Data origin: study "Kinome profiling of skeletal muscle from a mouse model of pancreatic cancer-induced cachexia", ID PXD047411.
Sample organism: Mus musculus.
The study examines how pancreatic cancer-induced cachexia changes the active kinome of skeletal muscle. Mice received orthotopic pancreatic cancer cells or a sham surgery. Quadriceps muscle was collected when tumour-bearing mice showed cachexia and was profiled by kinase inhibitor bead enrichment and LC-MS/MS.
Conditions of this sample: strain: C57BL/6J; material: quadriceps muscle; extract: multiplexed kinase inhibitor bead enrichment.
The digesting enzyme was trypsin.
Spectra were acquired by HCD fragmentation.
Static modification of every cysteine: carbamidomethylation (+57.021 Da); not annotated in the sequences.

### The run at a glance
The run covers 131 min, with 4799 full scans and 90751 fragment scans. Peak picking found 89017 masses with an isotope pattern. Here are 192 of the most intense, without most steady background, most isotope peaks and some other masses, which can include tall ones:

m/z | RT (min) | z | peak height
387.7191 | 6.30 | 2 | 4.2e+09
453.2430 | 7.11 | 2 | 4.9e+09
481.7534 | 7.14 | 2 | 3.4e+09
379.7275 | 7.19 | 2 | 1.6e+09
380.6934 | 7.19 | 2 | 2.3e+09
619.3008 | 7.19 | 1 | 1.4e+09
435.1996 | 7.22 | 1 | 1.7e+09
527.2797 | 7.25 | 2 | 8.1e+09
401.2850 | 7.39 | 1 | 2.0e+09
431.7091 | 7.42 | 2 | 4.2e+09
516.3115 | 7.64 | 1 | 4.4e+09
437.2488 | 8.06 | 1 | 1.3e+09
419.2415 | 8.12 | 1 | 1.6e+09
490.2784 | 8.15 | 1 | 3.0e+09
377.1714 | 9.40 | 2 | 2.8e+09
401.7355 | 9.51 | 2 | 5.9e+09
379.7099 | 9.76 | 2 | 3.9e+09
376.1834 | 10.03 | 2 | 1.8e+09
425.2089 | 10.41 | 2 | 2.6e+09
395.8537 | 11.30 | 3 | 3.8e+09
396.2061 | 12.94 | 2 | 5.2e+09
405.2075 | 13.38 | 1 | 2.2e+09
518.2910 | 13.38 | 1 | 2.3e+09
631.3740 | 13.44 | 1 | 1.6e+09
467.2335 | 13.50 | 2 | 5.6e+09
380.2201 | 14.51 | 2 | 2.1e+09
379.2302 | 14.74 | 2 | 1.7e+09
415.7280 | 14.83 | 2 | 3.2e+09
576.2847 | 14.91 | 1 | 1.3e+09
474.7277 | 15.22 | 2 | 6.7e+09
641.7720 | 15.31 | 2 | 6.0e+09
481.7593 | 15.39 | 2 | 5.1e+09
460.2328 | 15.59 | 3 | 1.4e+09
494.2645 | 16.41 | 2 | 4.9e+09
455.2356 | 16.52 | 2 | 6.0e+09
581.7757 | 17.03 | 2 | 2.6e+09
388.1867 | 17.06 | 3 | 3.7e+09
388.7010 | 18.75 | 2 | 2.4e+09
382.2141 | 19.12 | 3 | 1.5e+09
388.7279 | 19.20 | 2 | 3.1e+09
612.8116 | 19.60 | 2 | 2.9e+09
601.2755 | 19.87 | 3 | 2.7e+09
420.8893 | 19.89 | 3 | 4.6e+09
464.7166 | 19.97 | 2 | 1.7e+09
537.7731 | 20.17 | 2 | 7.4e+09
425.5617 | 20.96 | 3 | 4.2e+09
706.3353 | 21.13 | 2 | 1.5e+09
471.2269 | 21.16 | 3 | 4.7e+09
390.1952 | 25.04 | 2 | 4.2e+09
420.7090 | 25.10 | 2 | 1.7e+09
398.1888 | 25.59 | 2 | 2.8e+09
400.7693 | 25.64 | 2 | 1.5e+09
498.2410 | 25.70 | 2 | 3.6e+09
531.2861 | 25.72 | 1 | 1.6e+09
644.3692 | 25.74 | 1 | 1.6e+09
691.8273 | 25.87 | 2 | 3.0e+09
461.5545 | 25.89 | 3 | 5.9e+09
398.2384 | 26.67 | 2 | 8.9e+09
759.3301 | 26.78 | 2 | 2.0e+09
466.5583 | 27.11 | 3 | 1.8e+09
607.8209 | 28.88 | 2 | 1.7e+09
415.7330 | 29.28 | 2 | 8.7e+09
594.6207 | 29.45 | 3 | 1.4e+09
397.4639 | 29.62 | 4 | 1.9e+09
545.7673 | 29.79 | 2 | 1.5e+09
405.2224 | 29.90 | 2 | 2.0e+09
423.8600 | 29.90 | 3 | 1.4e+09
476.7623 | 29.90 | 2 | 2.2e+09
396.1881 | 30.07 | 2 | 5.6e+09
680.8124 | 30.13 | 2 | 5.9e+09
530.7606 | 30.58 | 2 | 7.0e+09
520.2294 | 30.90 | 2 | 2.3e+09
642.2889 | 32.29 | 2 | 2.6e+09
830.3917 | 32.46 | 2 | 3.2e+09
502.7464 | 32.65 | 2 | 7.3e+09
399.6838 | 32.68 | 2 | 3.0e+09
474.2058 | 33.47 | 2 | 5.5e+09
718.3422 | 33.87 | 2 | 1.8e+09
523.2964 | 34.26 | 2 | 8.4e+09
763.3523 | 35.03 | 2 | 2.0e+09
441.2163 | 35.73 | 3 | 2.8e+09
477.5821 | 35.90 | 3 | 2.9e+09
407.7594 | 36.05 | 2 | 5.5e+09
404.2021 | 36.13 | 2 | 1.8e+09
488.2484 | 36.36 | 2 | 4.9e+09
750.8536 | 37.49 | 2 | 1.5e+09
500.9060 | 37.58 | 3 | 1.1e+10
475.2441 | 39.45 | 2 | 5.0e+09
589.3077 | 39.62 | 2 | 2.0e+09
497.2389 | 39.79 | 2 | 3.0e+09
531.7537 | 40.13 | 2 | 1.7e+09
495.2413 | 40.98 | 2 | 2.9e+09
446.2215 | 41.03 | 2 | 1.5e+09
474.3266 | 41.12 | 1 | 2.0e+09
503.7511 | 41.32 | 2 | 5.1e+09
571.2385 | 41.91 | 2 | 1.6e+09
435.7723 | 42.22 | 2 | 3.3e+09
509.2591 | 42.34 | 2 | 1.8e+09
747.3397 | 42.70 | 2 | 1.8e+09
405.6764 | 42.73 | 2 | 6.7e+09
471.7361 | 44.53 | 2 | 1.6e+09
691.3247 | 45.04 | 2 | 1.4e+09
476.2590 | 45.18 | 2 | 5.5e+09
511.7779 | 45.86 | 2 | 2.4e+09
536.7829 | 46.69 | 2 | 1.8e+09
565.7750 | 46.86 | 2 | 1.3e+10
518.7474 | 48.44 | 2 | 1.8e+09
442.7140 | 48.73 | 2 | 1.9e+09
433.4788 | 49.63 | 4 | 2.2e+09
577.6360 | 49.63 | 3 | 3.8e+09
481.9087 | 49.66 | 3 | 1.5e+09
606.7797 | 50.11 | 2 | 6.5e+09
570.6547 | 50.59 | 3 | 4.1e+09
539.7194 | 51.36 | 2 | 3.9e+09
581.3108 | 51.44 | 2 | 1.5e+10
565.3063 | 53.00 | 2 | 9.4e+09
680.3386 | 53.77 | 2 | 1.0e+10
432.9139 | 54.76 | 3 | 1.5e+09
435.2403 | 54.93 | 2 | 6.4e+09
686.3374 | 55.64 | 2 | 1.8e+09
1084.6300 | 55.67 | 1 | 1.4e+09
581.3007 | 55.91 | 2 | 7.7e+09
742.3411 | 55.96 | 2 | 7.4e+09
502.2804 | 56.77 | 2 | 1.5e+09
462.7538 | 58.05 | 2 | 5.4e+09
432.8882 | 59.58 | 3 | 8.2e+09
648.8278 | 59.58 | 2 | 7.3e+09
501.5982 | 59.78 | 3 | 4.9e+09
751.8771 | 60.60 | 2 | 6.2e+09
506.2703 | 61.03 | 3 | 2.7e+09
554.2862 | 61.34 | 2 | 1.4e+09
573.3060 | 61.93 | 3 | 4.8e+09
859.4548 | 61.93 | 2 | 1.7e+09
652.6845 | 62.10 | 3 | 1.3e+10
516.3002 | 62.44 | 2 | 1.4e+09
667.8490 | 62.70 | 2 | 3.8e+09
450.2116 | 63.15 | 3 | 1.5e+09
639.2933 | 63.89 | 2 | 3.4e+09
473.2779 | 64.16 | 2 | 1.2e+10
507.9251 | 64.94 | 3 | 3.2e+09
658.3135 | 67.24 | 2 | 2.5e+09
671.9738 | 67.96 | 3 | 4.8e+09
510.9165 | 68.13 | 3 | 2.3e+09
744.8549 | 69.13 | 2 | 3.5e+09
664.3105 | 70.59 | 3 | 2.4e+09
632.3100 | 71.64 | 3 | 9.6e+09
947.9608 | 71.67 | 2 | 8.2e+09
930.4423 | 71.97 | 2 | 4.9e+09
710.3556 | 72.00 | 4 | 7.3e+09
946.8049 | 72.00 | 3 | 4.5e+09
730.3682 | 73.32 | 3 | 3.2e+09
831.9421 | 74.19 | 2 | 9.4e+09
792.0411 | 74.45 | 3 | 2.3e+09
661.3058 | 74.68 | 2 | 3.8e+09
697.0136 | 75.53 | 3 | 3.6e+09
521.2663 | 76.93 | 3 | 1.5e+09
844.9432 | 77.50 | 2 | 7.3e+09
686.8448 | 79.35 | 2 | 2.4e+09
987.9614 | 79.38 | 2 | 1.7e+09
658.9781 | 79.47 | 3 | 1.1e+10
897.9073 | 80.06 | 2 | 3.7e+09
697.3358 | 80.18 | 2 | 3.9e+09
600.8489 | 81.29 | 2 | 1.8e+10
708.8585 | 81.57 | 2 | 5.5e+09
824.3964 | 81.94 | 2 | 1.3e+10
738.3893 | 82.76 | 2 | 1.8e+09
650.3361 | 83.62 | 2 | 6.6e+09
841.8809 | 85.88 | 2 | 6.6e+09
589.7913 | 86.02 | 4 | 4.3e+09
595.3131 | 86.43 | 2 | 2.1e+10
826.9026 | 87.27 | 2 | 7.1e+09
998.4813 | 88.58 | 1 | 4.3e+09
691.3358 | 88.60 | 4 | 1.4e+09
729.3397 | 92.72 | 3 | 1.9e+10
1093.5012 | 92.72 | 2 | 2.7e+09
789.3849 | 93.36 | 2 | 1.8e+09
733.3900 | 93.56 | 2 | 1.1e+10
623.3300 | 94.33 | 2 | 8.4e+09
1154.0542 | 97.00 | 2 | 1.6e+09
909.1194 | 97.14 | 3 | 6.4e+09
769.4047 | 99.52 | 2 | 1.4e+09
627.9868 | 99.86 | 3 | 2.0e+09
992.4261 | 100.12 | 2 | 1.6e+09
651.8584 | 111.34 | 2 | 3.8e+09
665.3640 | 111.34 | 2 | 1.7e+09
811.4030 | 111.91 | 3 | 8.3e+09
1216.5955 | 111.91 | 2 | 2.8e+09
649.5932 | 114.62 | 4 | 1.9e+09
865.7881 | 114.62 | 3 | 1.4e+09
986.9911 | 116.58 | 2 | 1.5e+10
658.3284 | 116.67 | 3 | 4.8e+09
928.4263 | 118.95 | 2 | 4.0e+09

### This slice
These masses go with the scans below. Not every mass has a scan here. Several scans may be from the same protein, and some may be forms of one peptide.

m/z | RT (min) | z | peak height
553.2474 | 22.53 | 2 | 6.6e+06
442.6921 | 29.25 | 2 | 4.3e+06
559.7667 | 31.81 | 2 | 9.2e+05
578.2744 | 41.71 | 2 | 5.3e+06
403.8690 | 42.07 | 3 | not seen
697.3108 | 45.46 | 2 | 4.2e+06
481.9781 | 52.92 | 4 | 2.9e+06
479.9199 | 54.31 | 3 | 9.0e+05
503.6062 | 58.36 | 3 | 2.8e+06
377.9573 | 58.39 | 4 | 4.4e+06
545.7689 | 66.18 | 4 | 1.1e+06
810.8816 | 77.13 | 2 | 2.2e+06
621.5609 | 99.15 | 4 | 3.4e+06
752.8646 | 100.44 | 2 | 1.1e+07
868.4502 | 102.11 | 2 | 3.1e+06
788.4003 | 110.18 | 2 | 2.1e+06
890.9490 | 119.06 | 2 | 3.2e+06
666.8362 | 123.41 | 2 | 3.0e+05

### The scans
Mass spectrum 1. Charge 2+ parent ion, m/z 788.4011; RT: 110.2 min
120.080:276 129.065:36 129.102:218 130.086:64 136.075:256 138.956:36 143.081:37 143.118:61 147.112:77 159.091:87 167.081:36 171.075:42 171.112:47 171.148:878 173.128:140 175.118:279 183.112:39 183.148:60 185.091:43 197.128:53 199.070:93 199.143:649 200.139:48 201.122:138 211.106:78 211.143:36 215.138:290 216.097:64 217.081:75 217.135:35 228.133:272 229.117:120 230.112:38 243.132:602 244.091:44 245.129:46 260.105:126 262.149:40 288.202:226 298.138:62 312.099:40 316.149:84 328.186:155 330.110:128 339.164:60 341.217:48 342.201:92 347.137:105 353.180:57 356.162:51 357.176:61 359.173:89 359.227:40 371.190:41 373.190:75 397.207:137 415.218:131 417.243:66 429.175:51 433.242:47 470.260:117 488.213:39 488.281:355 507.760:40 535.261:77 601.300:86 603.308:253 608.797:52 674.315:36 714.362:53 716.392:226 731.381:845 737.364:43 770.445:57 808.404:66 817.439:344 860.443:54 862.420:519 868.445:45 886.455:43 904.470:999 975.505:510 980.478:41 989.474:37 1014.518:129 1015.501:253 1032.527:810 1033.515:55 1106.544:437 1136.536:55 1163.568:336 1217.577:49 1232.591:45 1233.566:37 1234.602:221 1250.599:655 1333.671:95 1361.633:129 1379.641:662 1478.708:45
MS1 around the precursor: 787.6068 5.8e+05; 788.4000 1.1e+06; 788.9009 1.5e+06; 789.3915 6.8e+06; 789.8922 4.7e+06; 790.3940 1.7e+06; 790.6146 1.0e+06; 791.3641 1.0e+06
Leading candidate: LEVQMLMPVSWSR
Estimated probability: 99%
Runners-up: n/a
Fragment matches:
159.091,imm(W)
175.118,y1
215.138,a2
243.132,b2
262.149,y2
339.164,int. EVQ-H2O
342.201,b3
357.176,int. EVQ
359.173,int. VQM
373.190,int. QML
470.260,b4
488.213,int. EVQM
535.261,y4
601.300,b5
608.797,y10-H2O²⁺
731.381,y6
862.420,y7
975.505,y8
1106.544,y9
1217.577,y10-NH3
1234.602,y10
1333.671,y11
Probable second peptide in the scan: VVESMQSTLDAEIR (2+, m/z 789.39): b2 199.143, y2 288.202, b3 328.186, b4 415.218, y3 417.243, y4 488.281, y5 603.308, b6 674.315, y6 716.392, y7 817.439, y8 904.470, y9 1032.527, y10 1163.568, y11 1250.599, y12 1379.641, y13 1478.708

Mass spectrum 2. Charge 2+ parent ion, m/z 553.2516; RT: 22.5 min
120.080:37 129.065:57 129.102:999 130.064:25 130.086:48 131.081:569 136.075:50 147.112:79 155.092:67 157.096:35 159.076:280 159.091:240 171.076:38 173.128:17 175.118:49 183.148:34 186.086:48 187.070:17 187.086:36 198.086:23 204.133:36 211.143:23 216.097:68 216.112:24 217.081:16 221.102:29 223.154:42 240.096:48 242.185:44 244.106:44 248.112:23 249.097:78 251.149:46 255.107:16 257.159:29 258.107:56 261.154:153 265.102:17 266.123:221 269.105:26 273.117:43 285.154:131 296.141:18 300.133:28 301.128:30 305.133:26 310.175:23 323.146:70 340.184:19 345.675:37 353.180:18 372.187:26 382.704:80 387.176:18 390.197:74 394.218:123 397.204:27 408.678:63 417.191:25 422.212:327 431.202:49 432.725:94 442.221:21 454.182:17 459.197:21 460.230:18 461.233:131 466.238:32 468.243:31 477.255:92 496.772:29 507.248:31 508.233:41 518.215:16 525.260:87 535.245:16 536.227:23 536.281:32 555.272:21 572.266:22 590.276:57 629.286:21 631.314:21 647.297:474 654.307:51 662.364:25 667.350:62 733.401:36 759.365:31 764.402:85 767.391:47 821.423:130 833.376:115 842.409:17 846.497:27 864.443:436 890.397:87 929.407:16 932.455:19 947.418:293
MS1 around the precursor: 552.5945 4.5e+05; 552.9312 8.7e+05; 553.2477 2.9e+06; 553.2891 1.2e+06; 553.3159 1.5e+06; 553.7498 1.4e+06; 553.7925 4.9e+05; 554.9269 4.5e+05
Leading candidate: SAGGWGEAEGGK
Estimated probability: 90%
Runners-up: n/a
Fragment matches:
129.102,y1-H2O
130.086,y1-NH3
131.081,a2
147.112,y1
159.076,b2
159.091,imm(W)
186.086,int. AGG
198.086,b3-H2O
204.133,y2
216.097,b3
240.096,int. GEA-H2O
255.107,b4-H2O
258.107,int. GEA
261.154,y3
273.117,b4
301.128,int. GGW
372.187,y4-H2O
390.197,y4
408.678,y8-NH3²⁺
417.191,y8²⁺
431.202,a5
459.197,b5
461.233,y5
572.266,y6-H2O
590.276,y6
629.286,y7-H2O
647.297,y7
833.376,y8
890.397,y9
929.407,y10-H2O
947.418,y10

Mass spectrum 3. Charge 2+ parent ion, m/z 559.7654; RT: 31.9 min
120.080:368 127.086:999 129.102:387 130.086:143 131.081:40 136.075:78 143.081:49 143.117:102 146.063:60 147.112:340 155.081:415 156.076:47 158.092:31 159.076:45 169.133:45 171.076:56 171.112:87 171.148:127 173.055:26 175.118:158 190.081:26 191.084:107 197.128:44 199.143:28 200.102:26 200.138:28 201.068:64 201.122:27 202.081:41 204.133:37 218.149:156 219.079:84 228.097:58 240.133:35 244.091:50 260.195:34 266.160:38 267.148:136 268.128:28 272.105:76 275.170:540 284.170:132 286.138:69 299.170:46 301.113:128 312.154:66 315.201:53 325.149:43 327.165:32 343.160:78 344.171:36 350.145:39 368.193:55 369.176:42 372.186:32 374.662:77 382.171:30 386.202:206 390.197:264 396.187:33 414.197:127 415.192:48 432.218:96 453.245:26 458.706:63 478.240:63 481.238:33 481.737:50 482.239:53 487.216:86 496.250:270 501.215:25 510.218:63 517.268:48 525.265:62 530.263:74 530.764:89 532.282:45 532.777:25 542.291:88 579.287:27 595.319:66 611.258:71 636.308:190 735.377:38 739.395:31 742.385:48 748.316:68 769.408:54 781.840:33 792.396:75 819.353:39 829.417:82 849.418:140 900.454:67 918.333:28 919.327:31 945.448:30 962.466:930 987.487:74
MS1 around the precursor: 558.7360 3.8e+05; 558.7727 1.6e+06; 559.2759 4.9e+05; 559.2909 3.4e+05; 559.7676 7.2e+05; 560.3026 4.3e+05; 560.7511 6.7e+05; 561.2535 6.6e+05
Leading candidate: MSASFVPDHK
Estimated probability: 99%
Runners-up: n/a
Fragment matches:
120.080,imm(F)
129.102,y1-H2O
130.086,y1-NH3
147.112,y1
191.084,a2
201.068,b2-H2O
219.079,b2
266.160,y2-H2O
267.148,y2-NH3
272.105,b3-H2O
284.170,y2
312.154,int. VPD
350.145,int. PDH
382.171,y3-NH3
478.240,y4-H2O
496.250,y4
595.319,y5
742.385,y6
829.417,y7
900.454,y8
987.487,y9

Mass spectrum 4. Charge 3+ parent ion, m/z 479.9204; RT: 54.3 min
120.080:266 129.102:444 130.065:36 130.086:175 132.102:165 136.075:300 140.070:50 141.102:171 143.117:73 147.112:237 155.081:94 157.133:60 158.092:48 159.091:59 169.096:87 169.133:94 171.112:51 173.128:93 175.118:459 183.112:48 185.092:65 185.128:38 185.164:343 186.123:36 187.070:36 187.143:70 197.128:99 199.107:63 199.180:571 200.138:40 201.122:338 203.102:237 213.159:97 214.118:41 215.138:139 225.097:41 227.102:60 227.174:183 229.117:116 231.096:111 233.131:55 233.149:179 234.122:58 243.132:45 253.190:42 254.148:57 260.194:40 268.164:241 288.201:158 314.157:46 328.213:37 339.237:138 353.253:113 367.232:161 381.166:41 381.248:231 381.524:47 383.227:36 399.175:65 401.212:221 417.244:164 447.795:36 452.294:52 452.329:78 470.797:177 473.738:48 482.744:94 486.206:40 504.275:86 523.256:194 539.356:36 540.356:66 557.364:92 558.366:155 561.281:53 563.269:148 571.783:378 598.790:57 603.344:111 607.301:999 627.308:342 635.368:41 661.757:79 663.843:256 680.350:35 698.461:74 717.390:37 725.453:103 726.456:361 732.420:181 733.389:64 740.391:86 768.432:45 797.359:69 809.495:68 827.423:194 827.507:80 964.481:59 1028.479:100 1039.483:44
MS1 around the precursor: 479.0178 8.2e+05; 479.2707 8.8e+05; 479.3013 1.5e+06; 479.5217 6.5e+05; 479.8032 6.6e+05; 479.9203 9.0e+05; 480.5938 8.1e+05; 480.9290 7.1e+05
Leading candidate: LVNFHSLPEPER
Estimated probability: 99%
Runners-up: n/a
Fragment matches:
120.080,imm(F)
158.092,y1-NH3
175.118,y1
185.164,a2
213.159,b2
314.157,y5²⁺
401.212,y3
473.738,y8-H2O²⁺
482.744,y8²⁺
627.308,y5
680.350,b6-H2O
740.391,y6
827.423,y7
964.481,y8

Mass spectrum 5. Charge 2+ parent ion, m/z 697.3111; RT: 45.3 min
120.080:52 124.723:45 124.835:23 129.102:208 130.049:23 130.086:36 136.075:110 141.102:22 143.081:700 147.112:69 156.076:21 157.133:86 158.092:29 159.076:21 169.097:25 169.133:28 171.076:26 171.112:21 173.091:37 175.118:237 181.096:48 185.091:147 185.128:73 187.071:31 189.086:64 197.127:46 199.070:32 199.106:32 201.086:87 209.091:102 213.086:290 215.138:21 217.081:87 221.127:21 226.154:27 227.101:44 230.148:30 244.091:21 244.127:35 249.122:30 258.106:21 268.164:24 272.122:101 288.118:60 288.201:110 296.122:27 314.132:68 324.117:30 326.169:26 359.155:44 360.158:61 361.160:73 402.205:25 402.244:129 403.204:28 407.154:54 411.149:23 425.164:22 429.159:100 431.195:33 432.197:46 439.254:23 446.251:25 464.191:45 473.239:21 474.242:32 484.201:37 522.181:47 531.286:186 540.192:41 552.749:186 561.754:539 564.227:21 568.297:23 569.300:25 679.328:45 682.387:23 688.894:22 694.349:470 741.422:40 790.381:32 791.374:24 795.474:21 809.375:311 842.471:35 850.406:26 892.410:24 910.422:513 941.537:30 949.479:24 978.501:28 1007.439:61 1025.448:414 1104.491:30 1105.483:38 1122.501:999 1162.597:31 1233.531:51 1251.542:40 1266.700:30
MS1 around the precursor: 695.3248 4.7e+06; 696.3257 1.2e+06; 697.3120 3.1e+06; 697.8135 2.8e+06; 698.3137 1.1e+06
Leading candidate: AAEPDTDYENLR
Estimated probability: 99%
Runners-up: n/a
Fragment matches:
136.075,imm(Y)
143.081,b2
158.092,y1-NH3
173.091,int. AE-CO
175.118,y1
185.091,int. PD-CO
189.086,int. DT-CO
199.070,int. DT-H2O
199.106,int. EP-CO
201.086,int. AE
209.091,int. EP-H2O
213.086,int. PD
217.081,int. DT
227.101,int. EP
244.091,int. EN
244.127,a3
272.122,b3
288.201,y2
296.122,int. PDT-H2O
314.132,int. PDT
402.244,y3
407.154,int. YEN
429.159,int. PDTD
484.201,b5
522.181,int. DYEN
531.286,y4
552.749,y9-H2O²⁺
561.754,y9²⁺
694.349,y5
809.375,y6
892.410,y7-H2O
910.422,y7
1007.439,y8-H2O
1025.448,y8
1104.491,y9-H2O
1105.483,y9-NH3
1122.501,y9
1233.531,y10-H2O
1251.542,y10

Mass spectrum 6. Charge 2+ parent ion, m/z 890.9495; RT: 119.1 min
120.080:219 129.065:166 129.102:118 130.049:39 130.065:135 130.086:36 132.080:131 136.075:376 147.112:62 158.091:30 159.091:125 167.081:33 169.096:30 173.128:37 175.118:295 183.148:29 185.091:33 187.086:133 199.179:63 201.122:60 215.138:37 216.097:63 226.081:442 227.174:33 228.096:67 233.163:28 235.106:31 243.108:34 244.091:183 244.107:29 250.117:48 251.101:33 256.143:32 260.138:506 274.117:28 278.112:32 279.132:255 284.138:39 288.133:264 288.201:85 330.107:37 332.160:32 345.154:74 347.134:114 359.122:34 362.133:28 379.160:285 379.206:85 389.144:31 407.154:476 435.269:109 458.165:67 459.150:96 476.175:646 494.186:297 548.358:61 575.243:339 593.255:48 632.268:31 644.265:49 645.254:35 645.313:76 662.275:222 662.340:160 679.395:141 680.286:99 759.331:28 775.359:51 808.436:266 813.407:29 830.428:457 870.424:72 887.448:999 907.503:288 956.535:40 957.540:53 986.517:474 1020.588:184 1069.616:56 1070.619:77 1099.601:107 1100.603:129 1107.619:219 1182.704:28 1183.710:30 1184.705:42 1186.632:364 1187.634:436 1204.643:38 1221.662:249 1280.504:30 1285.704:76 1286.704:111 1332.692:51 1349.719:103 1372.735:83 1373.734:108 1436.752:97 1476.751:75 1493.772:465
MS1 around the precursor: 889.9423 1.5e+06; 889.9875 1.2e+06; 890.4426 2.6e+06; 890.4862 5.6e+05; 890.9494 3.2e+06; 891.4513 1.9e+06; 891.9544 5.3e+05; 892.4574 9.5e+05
Leading candidate: TWGSQNSLVEMLFLR
Estimated probability: 99%
Runners-up: n/a
Fragment matches:
120.080,imm(F)
158.091,y1-NH3
159.091,imm(W)
175.118,y1
260.138,a2
288.133,b2
288.201,y2
345.154,b3
435.269,y3
548.358,y4
679.395,y5
808.436,y6
907.503,y7
1020.588,y8
1107.619,y9
1204.643,y10-NH3
1221.662,y10
1332.692,y11-NH3
1349.719,y11
1436.752,y12
1476.751,y13-NH3
1493.772,y13

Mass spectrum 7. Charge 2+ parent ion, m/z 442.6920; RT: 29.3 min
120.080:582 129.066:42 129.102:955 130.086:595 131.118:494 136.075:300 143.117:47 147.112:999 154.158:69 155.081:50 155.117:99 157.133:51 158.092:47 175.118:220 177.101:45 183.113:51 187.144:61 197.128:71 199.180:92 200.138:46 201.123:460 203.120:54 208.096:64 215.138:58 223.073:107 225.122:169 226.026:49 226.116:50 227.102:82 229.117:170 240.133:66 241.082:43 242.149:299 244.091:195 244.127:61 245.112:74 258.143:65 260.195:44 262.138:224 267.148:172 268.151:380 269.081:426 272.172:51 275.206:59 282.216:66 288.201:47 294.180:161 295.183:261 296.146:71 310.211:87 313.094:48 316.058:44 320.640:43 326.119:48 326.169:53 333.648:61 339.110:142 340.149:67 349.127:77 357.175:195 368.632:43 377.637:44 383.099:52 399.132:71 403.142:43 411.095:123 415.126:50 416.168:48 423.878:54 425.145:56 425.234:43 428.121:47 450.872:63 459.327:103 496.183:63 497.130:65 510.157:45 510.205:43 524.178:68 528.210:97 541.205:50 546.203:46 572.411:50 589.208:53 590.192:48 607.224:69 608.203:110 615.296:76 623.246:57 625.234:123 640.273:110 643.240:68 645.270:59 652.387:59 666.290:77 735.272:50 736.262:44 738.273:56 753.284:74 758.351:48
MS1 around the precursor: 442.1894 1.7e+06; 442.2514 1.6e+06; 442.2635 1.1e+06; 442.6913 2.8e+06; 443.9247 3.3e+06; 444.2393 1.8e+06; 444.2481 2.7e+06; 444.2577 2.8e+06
Leading candidate: AECYVDK
Estimated probability: 80%
Runners-up: n/a
Fragment matches:
129.102,y1-H2O
130.086,y1-NH3
136.075,imm(Y)
147.112,y1
244.127,y2-H2O
245.112,y2-NH3
262.138,y2
333.648,y5-H2O²⁺
496.183,a4
524.178,b4
623.246,b5
666.290,y5-H2O
738.273,b6

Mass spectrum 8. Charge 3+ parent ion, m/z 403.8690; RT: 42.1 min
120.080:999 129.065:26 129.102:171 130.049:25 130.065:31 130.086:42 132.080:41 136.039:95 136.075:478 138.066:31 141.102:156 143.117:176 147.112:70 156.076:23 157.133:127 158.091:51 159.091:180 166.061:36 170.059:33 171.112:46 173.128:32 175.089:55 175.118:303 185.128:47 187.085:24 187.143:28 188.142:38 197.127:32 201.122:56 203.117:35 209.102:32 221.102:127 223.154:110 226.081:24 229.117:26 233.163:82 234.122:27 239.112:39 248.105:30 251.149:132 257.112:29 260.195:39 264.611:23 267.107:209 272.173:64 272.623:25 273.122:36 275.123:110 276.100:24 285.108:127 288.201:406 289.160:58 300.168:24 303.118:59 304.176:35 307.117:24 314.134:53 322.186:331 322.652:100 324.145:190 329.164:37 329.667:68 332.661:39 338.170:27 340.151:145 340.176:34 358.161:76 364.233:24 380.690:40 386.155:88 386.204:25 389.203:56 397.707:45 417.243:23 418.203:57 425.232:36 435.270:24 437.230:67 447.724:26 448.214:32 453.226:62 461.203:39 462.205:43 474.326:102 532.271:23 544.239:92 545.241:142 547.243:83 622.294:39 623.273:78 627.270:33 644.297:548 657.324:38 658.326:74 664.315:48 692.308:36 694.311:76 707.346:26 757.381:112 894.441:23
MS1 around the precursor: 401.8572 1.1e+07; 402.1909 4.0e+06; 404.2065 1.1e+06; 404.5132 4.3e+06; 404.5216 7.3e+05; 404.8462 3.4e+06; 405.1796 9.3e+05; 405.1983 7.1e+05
Leading candidate: MALHIPEENR
Estimated probability: 99%
Runners-up: n/a
Fragment matches:
158.091,y1-NH3
175.089,a2
175.118,y1
289.160,y2
322.652,y5²⁺
418.203,y3
425.232,a4
447.724,y7²⁺
453.226,b4
547.243,y4
627.270,y5-NH3
644.297,y5
757.381,y6
894.441,y7

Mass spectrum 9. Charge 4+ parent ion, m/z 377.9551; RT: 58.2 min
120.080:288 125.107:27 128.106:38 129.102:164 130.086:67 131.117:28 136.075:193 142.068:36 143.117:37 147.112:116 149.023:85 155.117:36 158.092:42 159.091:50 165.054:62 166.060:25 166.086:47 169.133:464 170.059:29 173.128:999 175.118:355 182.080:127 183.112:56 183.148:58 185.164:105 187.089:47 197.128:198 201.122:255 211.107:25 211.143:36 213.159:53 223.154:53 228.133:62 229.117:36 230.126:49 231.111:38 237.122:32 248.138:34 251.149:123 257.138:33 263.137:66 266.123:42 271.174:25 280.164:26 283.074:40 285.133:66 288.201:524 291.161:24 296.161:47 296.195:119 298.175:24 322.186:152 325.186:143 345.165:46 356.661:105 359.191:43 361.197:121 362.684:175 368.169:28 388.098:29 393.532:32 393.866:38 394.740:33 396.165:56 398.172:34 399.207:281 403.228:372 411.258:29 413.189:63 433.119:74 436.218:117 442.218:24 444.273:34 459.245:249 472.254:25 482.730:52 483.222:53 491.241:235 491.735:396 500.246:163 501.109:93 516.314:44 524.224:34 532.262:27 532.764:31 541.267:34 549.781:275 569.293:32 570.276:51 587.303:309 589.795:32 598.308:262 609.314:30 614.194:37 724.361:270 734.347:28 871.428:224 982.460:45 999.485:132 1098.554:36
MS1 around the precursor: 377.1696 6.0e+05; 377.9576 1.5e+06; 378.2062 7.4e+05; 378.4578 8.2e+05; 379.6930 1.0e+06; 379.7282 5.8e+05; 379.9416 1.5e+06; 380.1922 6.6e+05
Leading candidate: LSLPVQFHQHFR
Estimated probability: 99%
Runners-up: n/a
Fragment matches:
120.080,imm(F)
158.092,y1-NH3
169.133,int. PV-CO
173.128,a2
175.118,y1
183.112,b2-H2O
183.148,int. LP-CO
197.128,int. PV
201.122,b2
211.143,int. LP
228.133,int. VQ
230.126,y3²⁺
257.138,int. FH-CO
266.123,int. HQ
280.164,int. SLP-H2O
285.133,int. FH
296.195,b3-H2O
298.175,int. SLP
322.186,y2
325.186,int. PVQ
362.684,y5²⁺
399.207,y9³⁺
411.258,b4
413.189,int. QFH
436.218,y6²⁺
442.218,y3-NH3
459.245,y3
472.254,int. PVQF
491.735,y7-NH3²⁺
500.246,y7²⁺
541.267,y8-NH3²⁺
549.781,y8²⁺
569.293,y4-H2O
570.276,y4-NH3
587.303,y4
589.795,y9-NH3²⁺
598.308,y9²⁺
609.314,int. PVQFH
724.361,y5
871.428,y6
982.460,y7-NH3
999.485,y7
1098.554,y8

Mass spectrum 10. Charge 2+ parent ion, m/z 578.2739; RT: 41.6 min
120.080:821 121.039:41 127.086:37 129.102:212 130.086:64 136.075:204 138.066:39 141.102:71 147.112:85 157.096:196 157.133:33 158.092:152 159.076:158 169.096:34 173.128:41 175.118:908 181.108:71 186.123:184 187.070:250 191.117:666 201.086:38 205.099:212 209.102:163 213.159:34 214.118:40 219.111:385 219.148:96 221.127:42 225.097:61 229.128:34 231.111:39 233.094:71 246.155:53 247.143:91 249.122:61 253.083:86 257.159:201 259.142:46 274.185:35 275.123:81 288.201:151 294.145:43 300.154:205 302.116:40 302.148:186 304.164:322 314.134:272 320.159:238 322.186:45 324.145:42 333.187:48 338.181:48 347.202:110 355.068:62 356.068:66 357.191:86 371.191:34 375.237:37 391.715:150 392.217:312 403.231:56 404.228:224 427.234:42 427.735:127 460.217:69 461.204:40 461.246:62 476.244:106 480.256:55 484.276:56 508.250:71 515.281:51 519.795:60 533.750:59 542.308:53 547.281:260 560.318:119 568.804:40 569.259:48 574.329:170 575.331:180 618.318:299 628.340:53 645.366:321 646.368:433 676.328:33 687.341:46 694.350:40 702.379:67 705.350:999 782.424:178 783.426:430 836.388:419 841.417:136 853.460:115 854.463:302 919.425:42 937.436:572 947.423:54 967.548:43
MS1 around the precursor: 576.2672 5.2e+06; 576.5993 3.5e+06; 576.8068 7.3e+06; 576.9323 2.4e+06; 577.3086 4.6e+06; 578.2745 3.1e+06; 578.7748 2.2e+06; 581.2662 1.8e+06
Leading candidate: AFTMSAAETAR
Estimated probability: 99%
Runners-up: n/a
Fragment matches:
120.080,imm(F)
158.092,y1-NH3
159.076,int. SA
175.118,y1
191.117,a2
201.086,int. AE
205.099,int. TM-CO
219.111,b2
221.127,int. FT-CO
229.128,y2-NH3
231.111,int. FT-H2O
233.094,int. TM
246.155,y2
249.122,int. FT
302.148,b3-H2O
320.159,b3
347.202,y3
460.217,y9-H2O²⁺
476.244,y4
533.750,y10-H2O²⁺
547.281,y5
618.318,y6
687.341,y7-H2O
705.350,y7
836.388,y8
919.425,y9-H2O
937.436,y9

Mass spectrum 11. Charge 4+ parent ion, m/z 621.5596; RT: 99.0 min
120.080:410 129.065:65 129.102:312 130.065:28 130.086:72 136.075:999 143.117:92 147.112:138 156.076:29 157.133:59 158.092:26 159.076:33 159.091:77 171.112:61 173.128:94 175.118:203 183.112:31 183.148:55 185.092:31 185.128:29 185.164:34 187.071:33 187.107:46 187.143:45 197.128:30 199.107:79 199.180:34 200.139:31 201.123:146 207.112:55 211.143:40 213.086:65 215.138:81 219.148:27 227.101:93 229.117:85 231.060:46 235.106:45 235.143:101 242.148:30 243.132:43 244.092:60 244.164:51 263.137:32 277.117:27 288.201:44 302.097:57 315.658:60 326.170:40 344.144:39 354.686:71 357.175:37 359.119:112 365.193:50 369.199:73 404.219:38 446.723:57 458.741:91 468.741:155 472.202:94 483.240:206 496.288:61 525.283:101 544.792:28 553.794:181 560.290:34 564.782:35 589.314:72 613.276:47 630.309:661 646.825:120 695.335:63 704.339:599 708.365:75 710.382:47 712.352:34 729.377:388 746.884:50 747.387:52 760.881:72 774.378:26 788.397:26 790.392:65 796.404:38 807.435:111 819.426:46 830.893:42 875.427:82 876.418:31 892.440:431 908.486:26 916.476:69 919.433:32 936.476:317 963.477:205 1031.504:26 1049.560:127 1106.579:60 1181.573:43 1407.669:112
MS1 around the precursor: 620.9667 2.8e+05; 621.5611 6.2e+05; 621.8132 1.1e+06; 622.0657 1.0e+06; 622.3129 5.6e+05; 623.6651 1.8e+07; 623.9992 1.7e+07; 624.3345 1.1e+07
Leading candidate: PELRPDVELGADDLAYVFNGHR
Estimated probability: 99%
Runners-up: n/a
Fragment matches:
120.080,imm(F)
129.065,int. GA
136.075,imm(Y)
143.117,int. LG-CO
157.133,int. LA-CO
158.092,y1-NH3
159.076,int. AD-CO
171.112,int. LG
175.118,y1
185.092,int. PD-CO
185.128,int. LA
187.071,int. AD
199.107,a2
201.123,int. VE-CO
207.112,int. AY-CO
213.086,int. PD
215.138,int. EL-CO
227.101,b2
229.117,int. VE
231.060,int. DD
235.106,int. AY
235.143,int. YV-CO
242.148,int. LGA
243.132,int. EL
244.092,int. GAD
263.137,int. YV
302.097,int. ADD
315.658,y5²⁺
344.144,int. DVE
354.686,b6²⁺
357.175,int. LGAD
359.119,int. GADD
365.193,y6²⁺
369.199,y3
404.219,b7²⁺
446.723,y7²⁺
468.741,b8²⁺
483.240,y4
496.288,b4
525.283,b9²⁺
544.792,b10-H2O²⁺
553.794,b10²⁺
589.314,b11²⁺
630.309,y5
646.825,b12²⁺
695.335,b13-H2O²⁺
704.339,b13²⁺
708.365,b6
712.352,y6-NH3
729.377,y6
760.881,b14²⁺
774.378,y14²⁺
796.404,b15²⁺
807.435,b7
892.440,y7
908.486,a8
936.476,b8
963.477,y8
1049.560,b9
1106.579,b10
1407.669,b13

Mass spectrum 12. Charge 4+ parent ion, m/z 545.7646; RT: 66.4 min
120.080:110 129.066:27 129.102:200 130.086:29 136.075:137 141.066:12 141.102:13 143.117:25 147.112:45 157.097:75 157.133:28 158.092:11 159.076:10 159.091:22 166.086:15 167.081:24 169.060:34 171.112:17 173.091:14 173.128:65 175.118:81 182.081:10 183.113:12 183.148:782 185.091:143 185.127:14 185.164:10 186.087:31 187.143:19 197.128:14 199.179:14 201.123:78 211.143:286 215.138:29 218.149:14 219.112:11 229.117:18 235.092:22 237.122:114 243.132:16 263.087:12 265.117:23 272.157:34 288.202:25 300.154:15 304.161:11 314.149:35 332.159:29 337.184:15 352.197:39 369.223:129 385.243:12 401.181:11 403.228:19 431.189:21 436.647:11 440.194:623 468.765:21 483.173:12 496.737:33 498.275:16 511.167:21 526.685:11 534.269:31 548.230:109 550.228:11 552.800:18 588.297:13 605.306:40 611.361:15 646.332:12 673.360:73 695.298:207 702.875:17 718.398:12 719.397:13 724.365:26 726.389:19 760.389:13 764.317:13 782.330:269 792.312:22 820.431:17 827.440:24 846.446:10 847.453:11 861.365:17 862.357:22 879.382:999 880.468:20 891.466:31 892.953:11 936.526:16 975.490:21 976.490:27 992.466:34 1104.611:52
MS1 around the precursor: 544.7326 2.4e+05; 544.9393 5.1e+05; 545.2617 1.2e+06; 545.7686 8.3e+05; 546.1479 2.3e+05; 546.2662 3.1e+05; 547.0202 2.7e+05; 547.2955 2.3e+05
Leading candidate: TYMMSNGYKPAPLDLSHVR
Estimated probability: 90%
Runners-up: n/a
Fragment matches:
136.075,imm(Y)
158.092,y1-NH3
175.118,y1
237.122,a2
265.117,b2
468.765,y8²⁺
498.275,y4
611.361,y5
718.398,y13-NH3²⁺
726.389,y6
827.440,y15²⁺
892.953,y16²⁺
936.526,y8
1104.611,y10
Probable second peptide in the scan: GQDDLKEQLAMVER (3+, m/z 544.61): b2 186.087, y2 304.161, y3 403.228, y4 534.269, y5 605.306, y7 846.446, y8 975.490

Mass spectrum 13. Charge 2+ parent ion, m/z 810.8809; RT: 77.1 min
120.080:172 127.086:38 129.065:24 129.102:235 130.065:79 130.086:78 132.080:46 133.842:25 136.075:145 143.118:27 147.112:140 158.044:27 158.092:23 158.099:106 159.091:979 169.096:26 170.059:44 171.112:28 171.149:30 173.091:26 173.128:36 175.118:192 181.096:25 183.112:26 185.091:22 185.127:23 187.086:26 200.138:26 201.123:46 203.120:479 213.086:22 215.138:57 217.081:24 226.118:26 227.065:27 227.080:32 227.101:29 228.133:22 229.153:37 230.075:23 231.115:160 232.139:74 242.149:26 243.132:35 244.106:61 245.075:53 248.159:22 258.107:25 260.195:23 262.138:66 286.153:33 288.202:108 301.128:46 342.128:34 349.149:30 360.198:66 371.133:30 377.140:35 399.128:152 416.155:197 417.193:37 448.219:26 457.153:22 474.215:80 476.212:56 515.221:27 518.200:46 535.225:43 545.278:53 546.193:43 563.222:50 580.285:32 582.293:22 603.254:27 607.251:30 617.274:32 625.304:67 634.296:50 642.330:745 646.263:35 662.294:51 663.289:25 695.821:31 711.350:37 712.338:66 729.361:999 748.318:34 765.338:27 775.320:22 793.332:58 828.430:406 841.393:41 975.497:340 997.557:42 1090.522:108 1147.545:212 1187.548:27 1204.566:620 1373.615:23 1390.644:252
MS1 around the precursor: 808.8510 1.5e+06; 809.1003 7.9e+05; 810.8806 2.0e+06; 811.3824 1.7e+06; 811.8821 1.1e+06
Leading candidate: MVWGGDFVSPGQQGR
Estimated probability: 99%
Runners-up: n/a
Fragment matches:
120.080,imm(F)
158.092,y1-NH3
159.091,imm(W)
175.118,y1
185.091,int. SP
203.120,a2
230.075,int. GGD
231.115,b2
232.139,y2
244.106,int. WG
286.153,int. VW
301.128,int. WGG
360.198,y3
416.155,int. WGGD
417.193,b3
474.215,b4
545.278,y5
625.304,y6-NH3
642.330,y6
646.263,b6
695.821,y13²⁺
711.350,y7-H2O
712.338,y7-NH3
729.361,y7
765.338,a7
775.320,b7-H2O
793.332,b7
828.430,y8
975.497,y9
1090.522,y10
1147.545,y11
1187.548,y12-NH3
1204.566,y12
1373.615,y13-NH3
1390.644,y13

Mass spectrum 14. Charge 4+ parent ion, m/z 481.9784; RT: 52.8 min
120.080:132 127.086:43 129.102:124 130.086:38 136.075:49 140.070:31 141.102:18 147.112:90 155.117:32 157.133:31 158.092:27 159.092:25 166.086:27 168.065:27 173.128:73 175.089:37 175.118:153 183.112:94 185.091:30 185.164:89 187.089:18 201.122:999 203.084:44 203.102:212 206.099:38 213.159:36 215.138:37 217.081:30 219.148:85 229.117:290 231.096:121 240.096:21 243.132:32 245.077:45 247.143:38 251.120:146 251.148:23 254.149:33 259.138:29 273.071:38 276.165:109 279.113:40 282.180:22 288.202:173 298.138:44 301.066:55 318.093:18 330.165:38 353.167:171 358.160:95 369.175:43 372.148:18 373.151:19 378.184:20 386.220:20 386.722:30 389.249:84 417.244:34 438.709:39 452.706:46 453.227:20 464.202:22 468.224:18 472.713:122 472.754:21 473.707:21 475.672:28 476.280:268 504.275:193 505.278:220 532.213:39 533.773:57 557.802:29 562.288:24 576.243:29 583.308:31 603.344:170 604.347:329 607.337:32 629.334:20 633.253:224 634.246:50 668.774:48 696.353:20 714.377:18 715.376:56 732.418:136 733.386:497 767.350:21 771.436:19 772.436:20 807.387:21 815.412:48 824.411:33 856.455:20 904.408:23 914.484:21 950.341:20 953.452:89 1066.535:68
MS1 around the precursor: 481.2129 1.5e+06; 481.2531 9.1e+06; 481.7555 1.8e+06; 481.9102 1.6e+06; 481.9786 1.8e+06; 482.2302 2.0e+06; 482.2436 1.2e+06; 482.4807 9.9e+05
Leading candidate: AMLHQEGHMDDALSLTR
Estimated probability: 90%
Runners-up: n/a
Fragment matches:
158.092,y1-NH3
175.089,a2
175.118,y1
203.084,b2
259.138,y2-NH3
276.165,y2
389.249,y3
452.706,b8²⁺
453.227,b4
476.280,y4
633.253,b11²⁺
668.774,b12²⁺
767.350,b7
904.408,b8

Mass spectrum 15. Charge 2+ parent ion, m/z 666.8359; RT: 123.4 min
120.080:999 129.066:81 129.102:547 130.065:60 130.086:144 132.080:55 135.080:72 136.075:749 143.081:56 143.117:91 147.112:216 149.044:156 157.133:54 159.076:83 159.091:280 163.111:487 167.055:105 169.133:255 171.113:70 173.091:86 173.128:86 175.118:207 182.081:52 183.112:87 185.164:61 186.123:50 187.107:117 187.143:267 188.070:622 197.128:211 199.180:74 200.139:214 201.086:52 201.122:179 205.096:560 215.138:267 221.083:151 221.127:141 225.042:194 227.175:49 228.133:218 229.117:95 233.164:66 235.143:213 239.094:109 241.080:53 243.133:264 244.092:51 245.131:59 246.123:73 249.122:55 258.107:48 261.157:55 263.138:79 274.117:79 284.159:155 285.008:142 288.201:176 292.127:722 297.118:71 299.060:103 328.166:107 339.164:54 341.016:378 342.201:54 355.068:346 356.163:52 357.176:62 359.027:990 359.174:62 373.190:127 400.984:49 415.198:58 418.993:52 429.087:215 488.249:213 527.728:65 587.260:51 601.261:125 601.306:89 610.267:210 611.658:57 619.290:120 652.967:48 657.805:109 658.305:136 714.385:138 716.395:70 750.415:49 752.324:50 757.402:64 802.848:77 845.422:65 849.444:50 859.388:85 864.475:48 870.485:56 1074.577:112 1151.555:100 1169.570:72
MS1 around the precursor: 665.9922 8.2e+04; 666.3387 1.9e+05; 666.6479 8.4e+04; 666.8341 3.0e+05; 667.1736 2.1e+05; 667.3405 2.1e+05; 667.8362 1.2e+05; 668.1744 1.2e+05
Compared with scan 1, this peptide measures about 243.13 Da lighter. The peaks in common include that scan's b2 and b3. Moved by the same mass: that scan's y4 to 292.127 (y2 here), y6 to 488.249 (y4 here), y7 to 619.290 (y5 here).
Leading candidate: LEVQMLMPVSW
Estimated probability: 99%
Runners-up: n/a
Fragment matches:
159.091,imm(W)
205.096,y1
215.138,a2
243.133,b2
274.117,y2-H2O
292.127,y2
342.201,b3
373.190,y3-H2O
488.249,y4
619.290,y5
714.385,b6
845.422,b7

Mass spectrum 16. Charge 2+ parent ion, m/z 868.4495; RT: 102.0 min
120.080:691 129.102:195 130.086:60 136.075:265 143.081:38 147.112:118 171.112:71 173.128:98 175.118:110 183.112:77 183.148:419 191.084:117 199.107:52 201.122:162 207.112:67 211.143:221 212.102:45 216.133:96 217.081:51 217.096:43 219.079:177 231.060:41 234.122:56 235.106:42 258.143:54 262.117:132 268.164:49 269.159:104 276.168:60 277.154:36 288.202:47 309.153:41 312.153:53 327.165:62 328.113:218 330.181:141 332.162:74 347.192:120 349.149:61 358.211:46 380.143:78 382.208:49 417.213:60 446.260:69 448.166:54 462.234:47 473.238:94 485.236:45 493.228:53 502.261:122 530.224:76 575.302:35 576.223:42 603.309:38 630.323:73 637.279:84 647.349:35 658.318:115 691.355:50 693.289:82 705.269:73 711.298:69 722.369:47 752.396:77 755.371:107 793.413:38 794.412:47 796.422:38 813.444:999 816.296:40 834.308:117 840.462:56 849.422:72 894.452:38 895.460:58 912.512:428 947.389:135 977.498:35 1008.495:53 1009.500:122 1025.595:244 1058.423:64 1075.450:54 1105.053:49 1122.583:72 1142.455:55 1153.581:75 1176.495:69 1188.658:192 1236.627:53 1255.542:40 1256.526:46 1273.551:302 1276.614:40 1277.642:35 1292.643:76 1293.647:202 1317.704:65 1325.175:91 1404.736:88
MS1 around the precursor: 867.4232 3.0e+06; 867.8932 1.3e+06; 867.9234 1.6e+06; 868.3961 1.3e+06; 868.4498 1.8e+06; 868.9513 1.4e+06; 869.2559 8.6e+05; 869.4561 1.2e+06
Leading candidate: SMLSEYIVPLTPETR
Estimated probability: 99%
Runners-up: n/a
Fragment matches:
136.075,imm(Y)
175.118,y1
191.084,a2
219.079,b2
276.168,y2
332.162,b3
380.143,int. SEY
485.236,y4-NH3
493.228,int. LSEY
502.261,y4
530.224,b5-H2O
603.309,y5
693.289,b6-H2O
711.298,b6
796.422,y7-NH3
813.444,y7
912.512,y8
1025.595,y9
1188.658,y10
1317.704,y11
1404.736,y12
Probable second peptide in the scan: DDPIGNLNTAFEVAEK (2+, m/z 866.92): y1 147.112, b2 231.060, b3 328.113, y3 347.192, y4 446.260, y5 575.302, y6 722.369, y8 894.452, y9 1008.495, y12 1292.643

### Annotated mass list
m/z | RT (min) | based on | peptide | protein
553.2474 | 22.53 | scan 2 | SAGGWGEAEGGK | Ryr1
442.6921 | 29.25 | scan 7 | AECYVDK (uncertain) | Ryr1, if the peptide is right
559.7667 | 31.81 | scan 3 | MSASFVPDHK | Ryr1
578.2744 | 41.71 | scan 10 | AFTMSAAETAR | Ryr1
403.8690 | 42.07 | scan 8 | MALHIPEENR | Ryr1 (or a close relative)
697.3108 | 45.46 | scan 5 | AAEPDTDYENLR | Ryr1
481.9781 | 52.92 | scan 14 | AMLHQEGHMDDALSLTR | Ryr1
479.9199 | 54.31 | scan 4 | LVNFHSLPEPER | Ryr1
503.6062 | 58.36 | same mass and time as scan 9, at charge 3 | LSLPVQFHQHFR | Ryr1
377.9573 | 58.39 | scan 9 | LSLPVQFHQHFR | Ryr1
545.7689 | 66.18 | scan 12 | TYMMSNGYKPAPLDLSHVR | Ryr1
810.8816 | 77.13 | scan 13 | MVWGGDFVSPGQQGR | Ryr1
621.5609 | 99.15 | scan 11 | PELRPDVELGADDLAYVFNGHR | Ryr1
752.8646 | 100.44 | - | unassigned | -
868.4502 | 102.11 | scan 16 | SMLSEYIVPLTPETR | Ryr1
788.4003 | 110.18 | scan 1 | LEVQMLMPVSWSR | Ryr1
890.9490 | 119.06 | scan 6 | TWGSQNSLVEMLFLR | Ryr1
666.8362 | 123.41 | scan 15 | LEVQMLMPVSW | Ryr1

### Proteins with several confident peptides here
- Scans 1, 2, 3, 4, 5, 6, 8, 9, 10, 11, 12, 13, 14, 15 and 16: 15 peptides of Ryanodine receptor 1 (Ryr1, E9PZQ0). These scans cover residues 377-393, 908-919, 959-977, 1108-1129, 1277-1303, 1326-1337, 1339-1350, 1495-1509, 1596-1608, 1638-1647, 1730-1744, 1984-1994 and 2491-2500 of its 5035 residues. 1 of the peptides could also come from a close relative. Scan 7 may belong here too.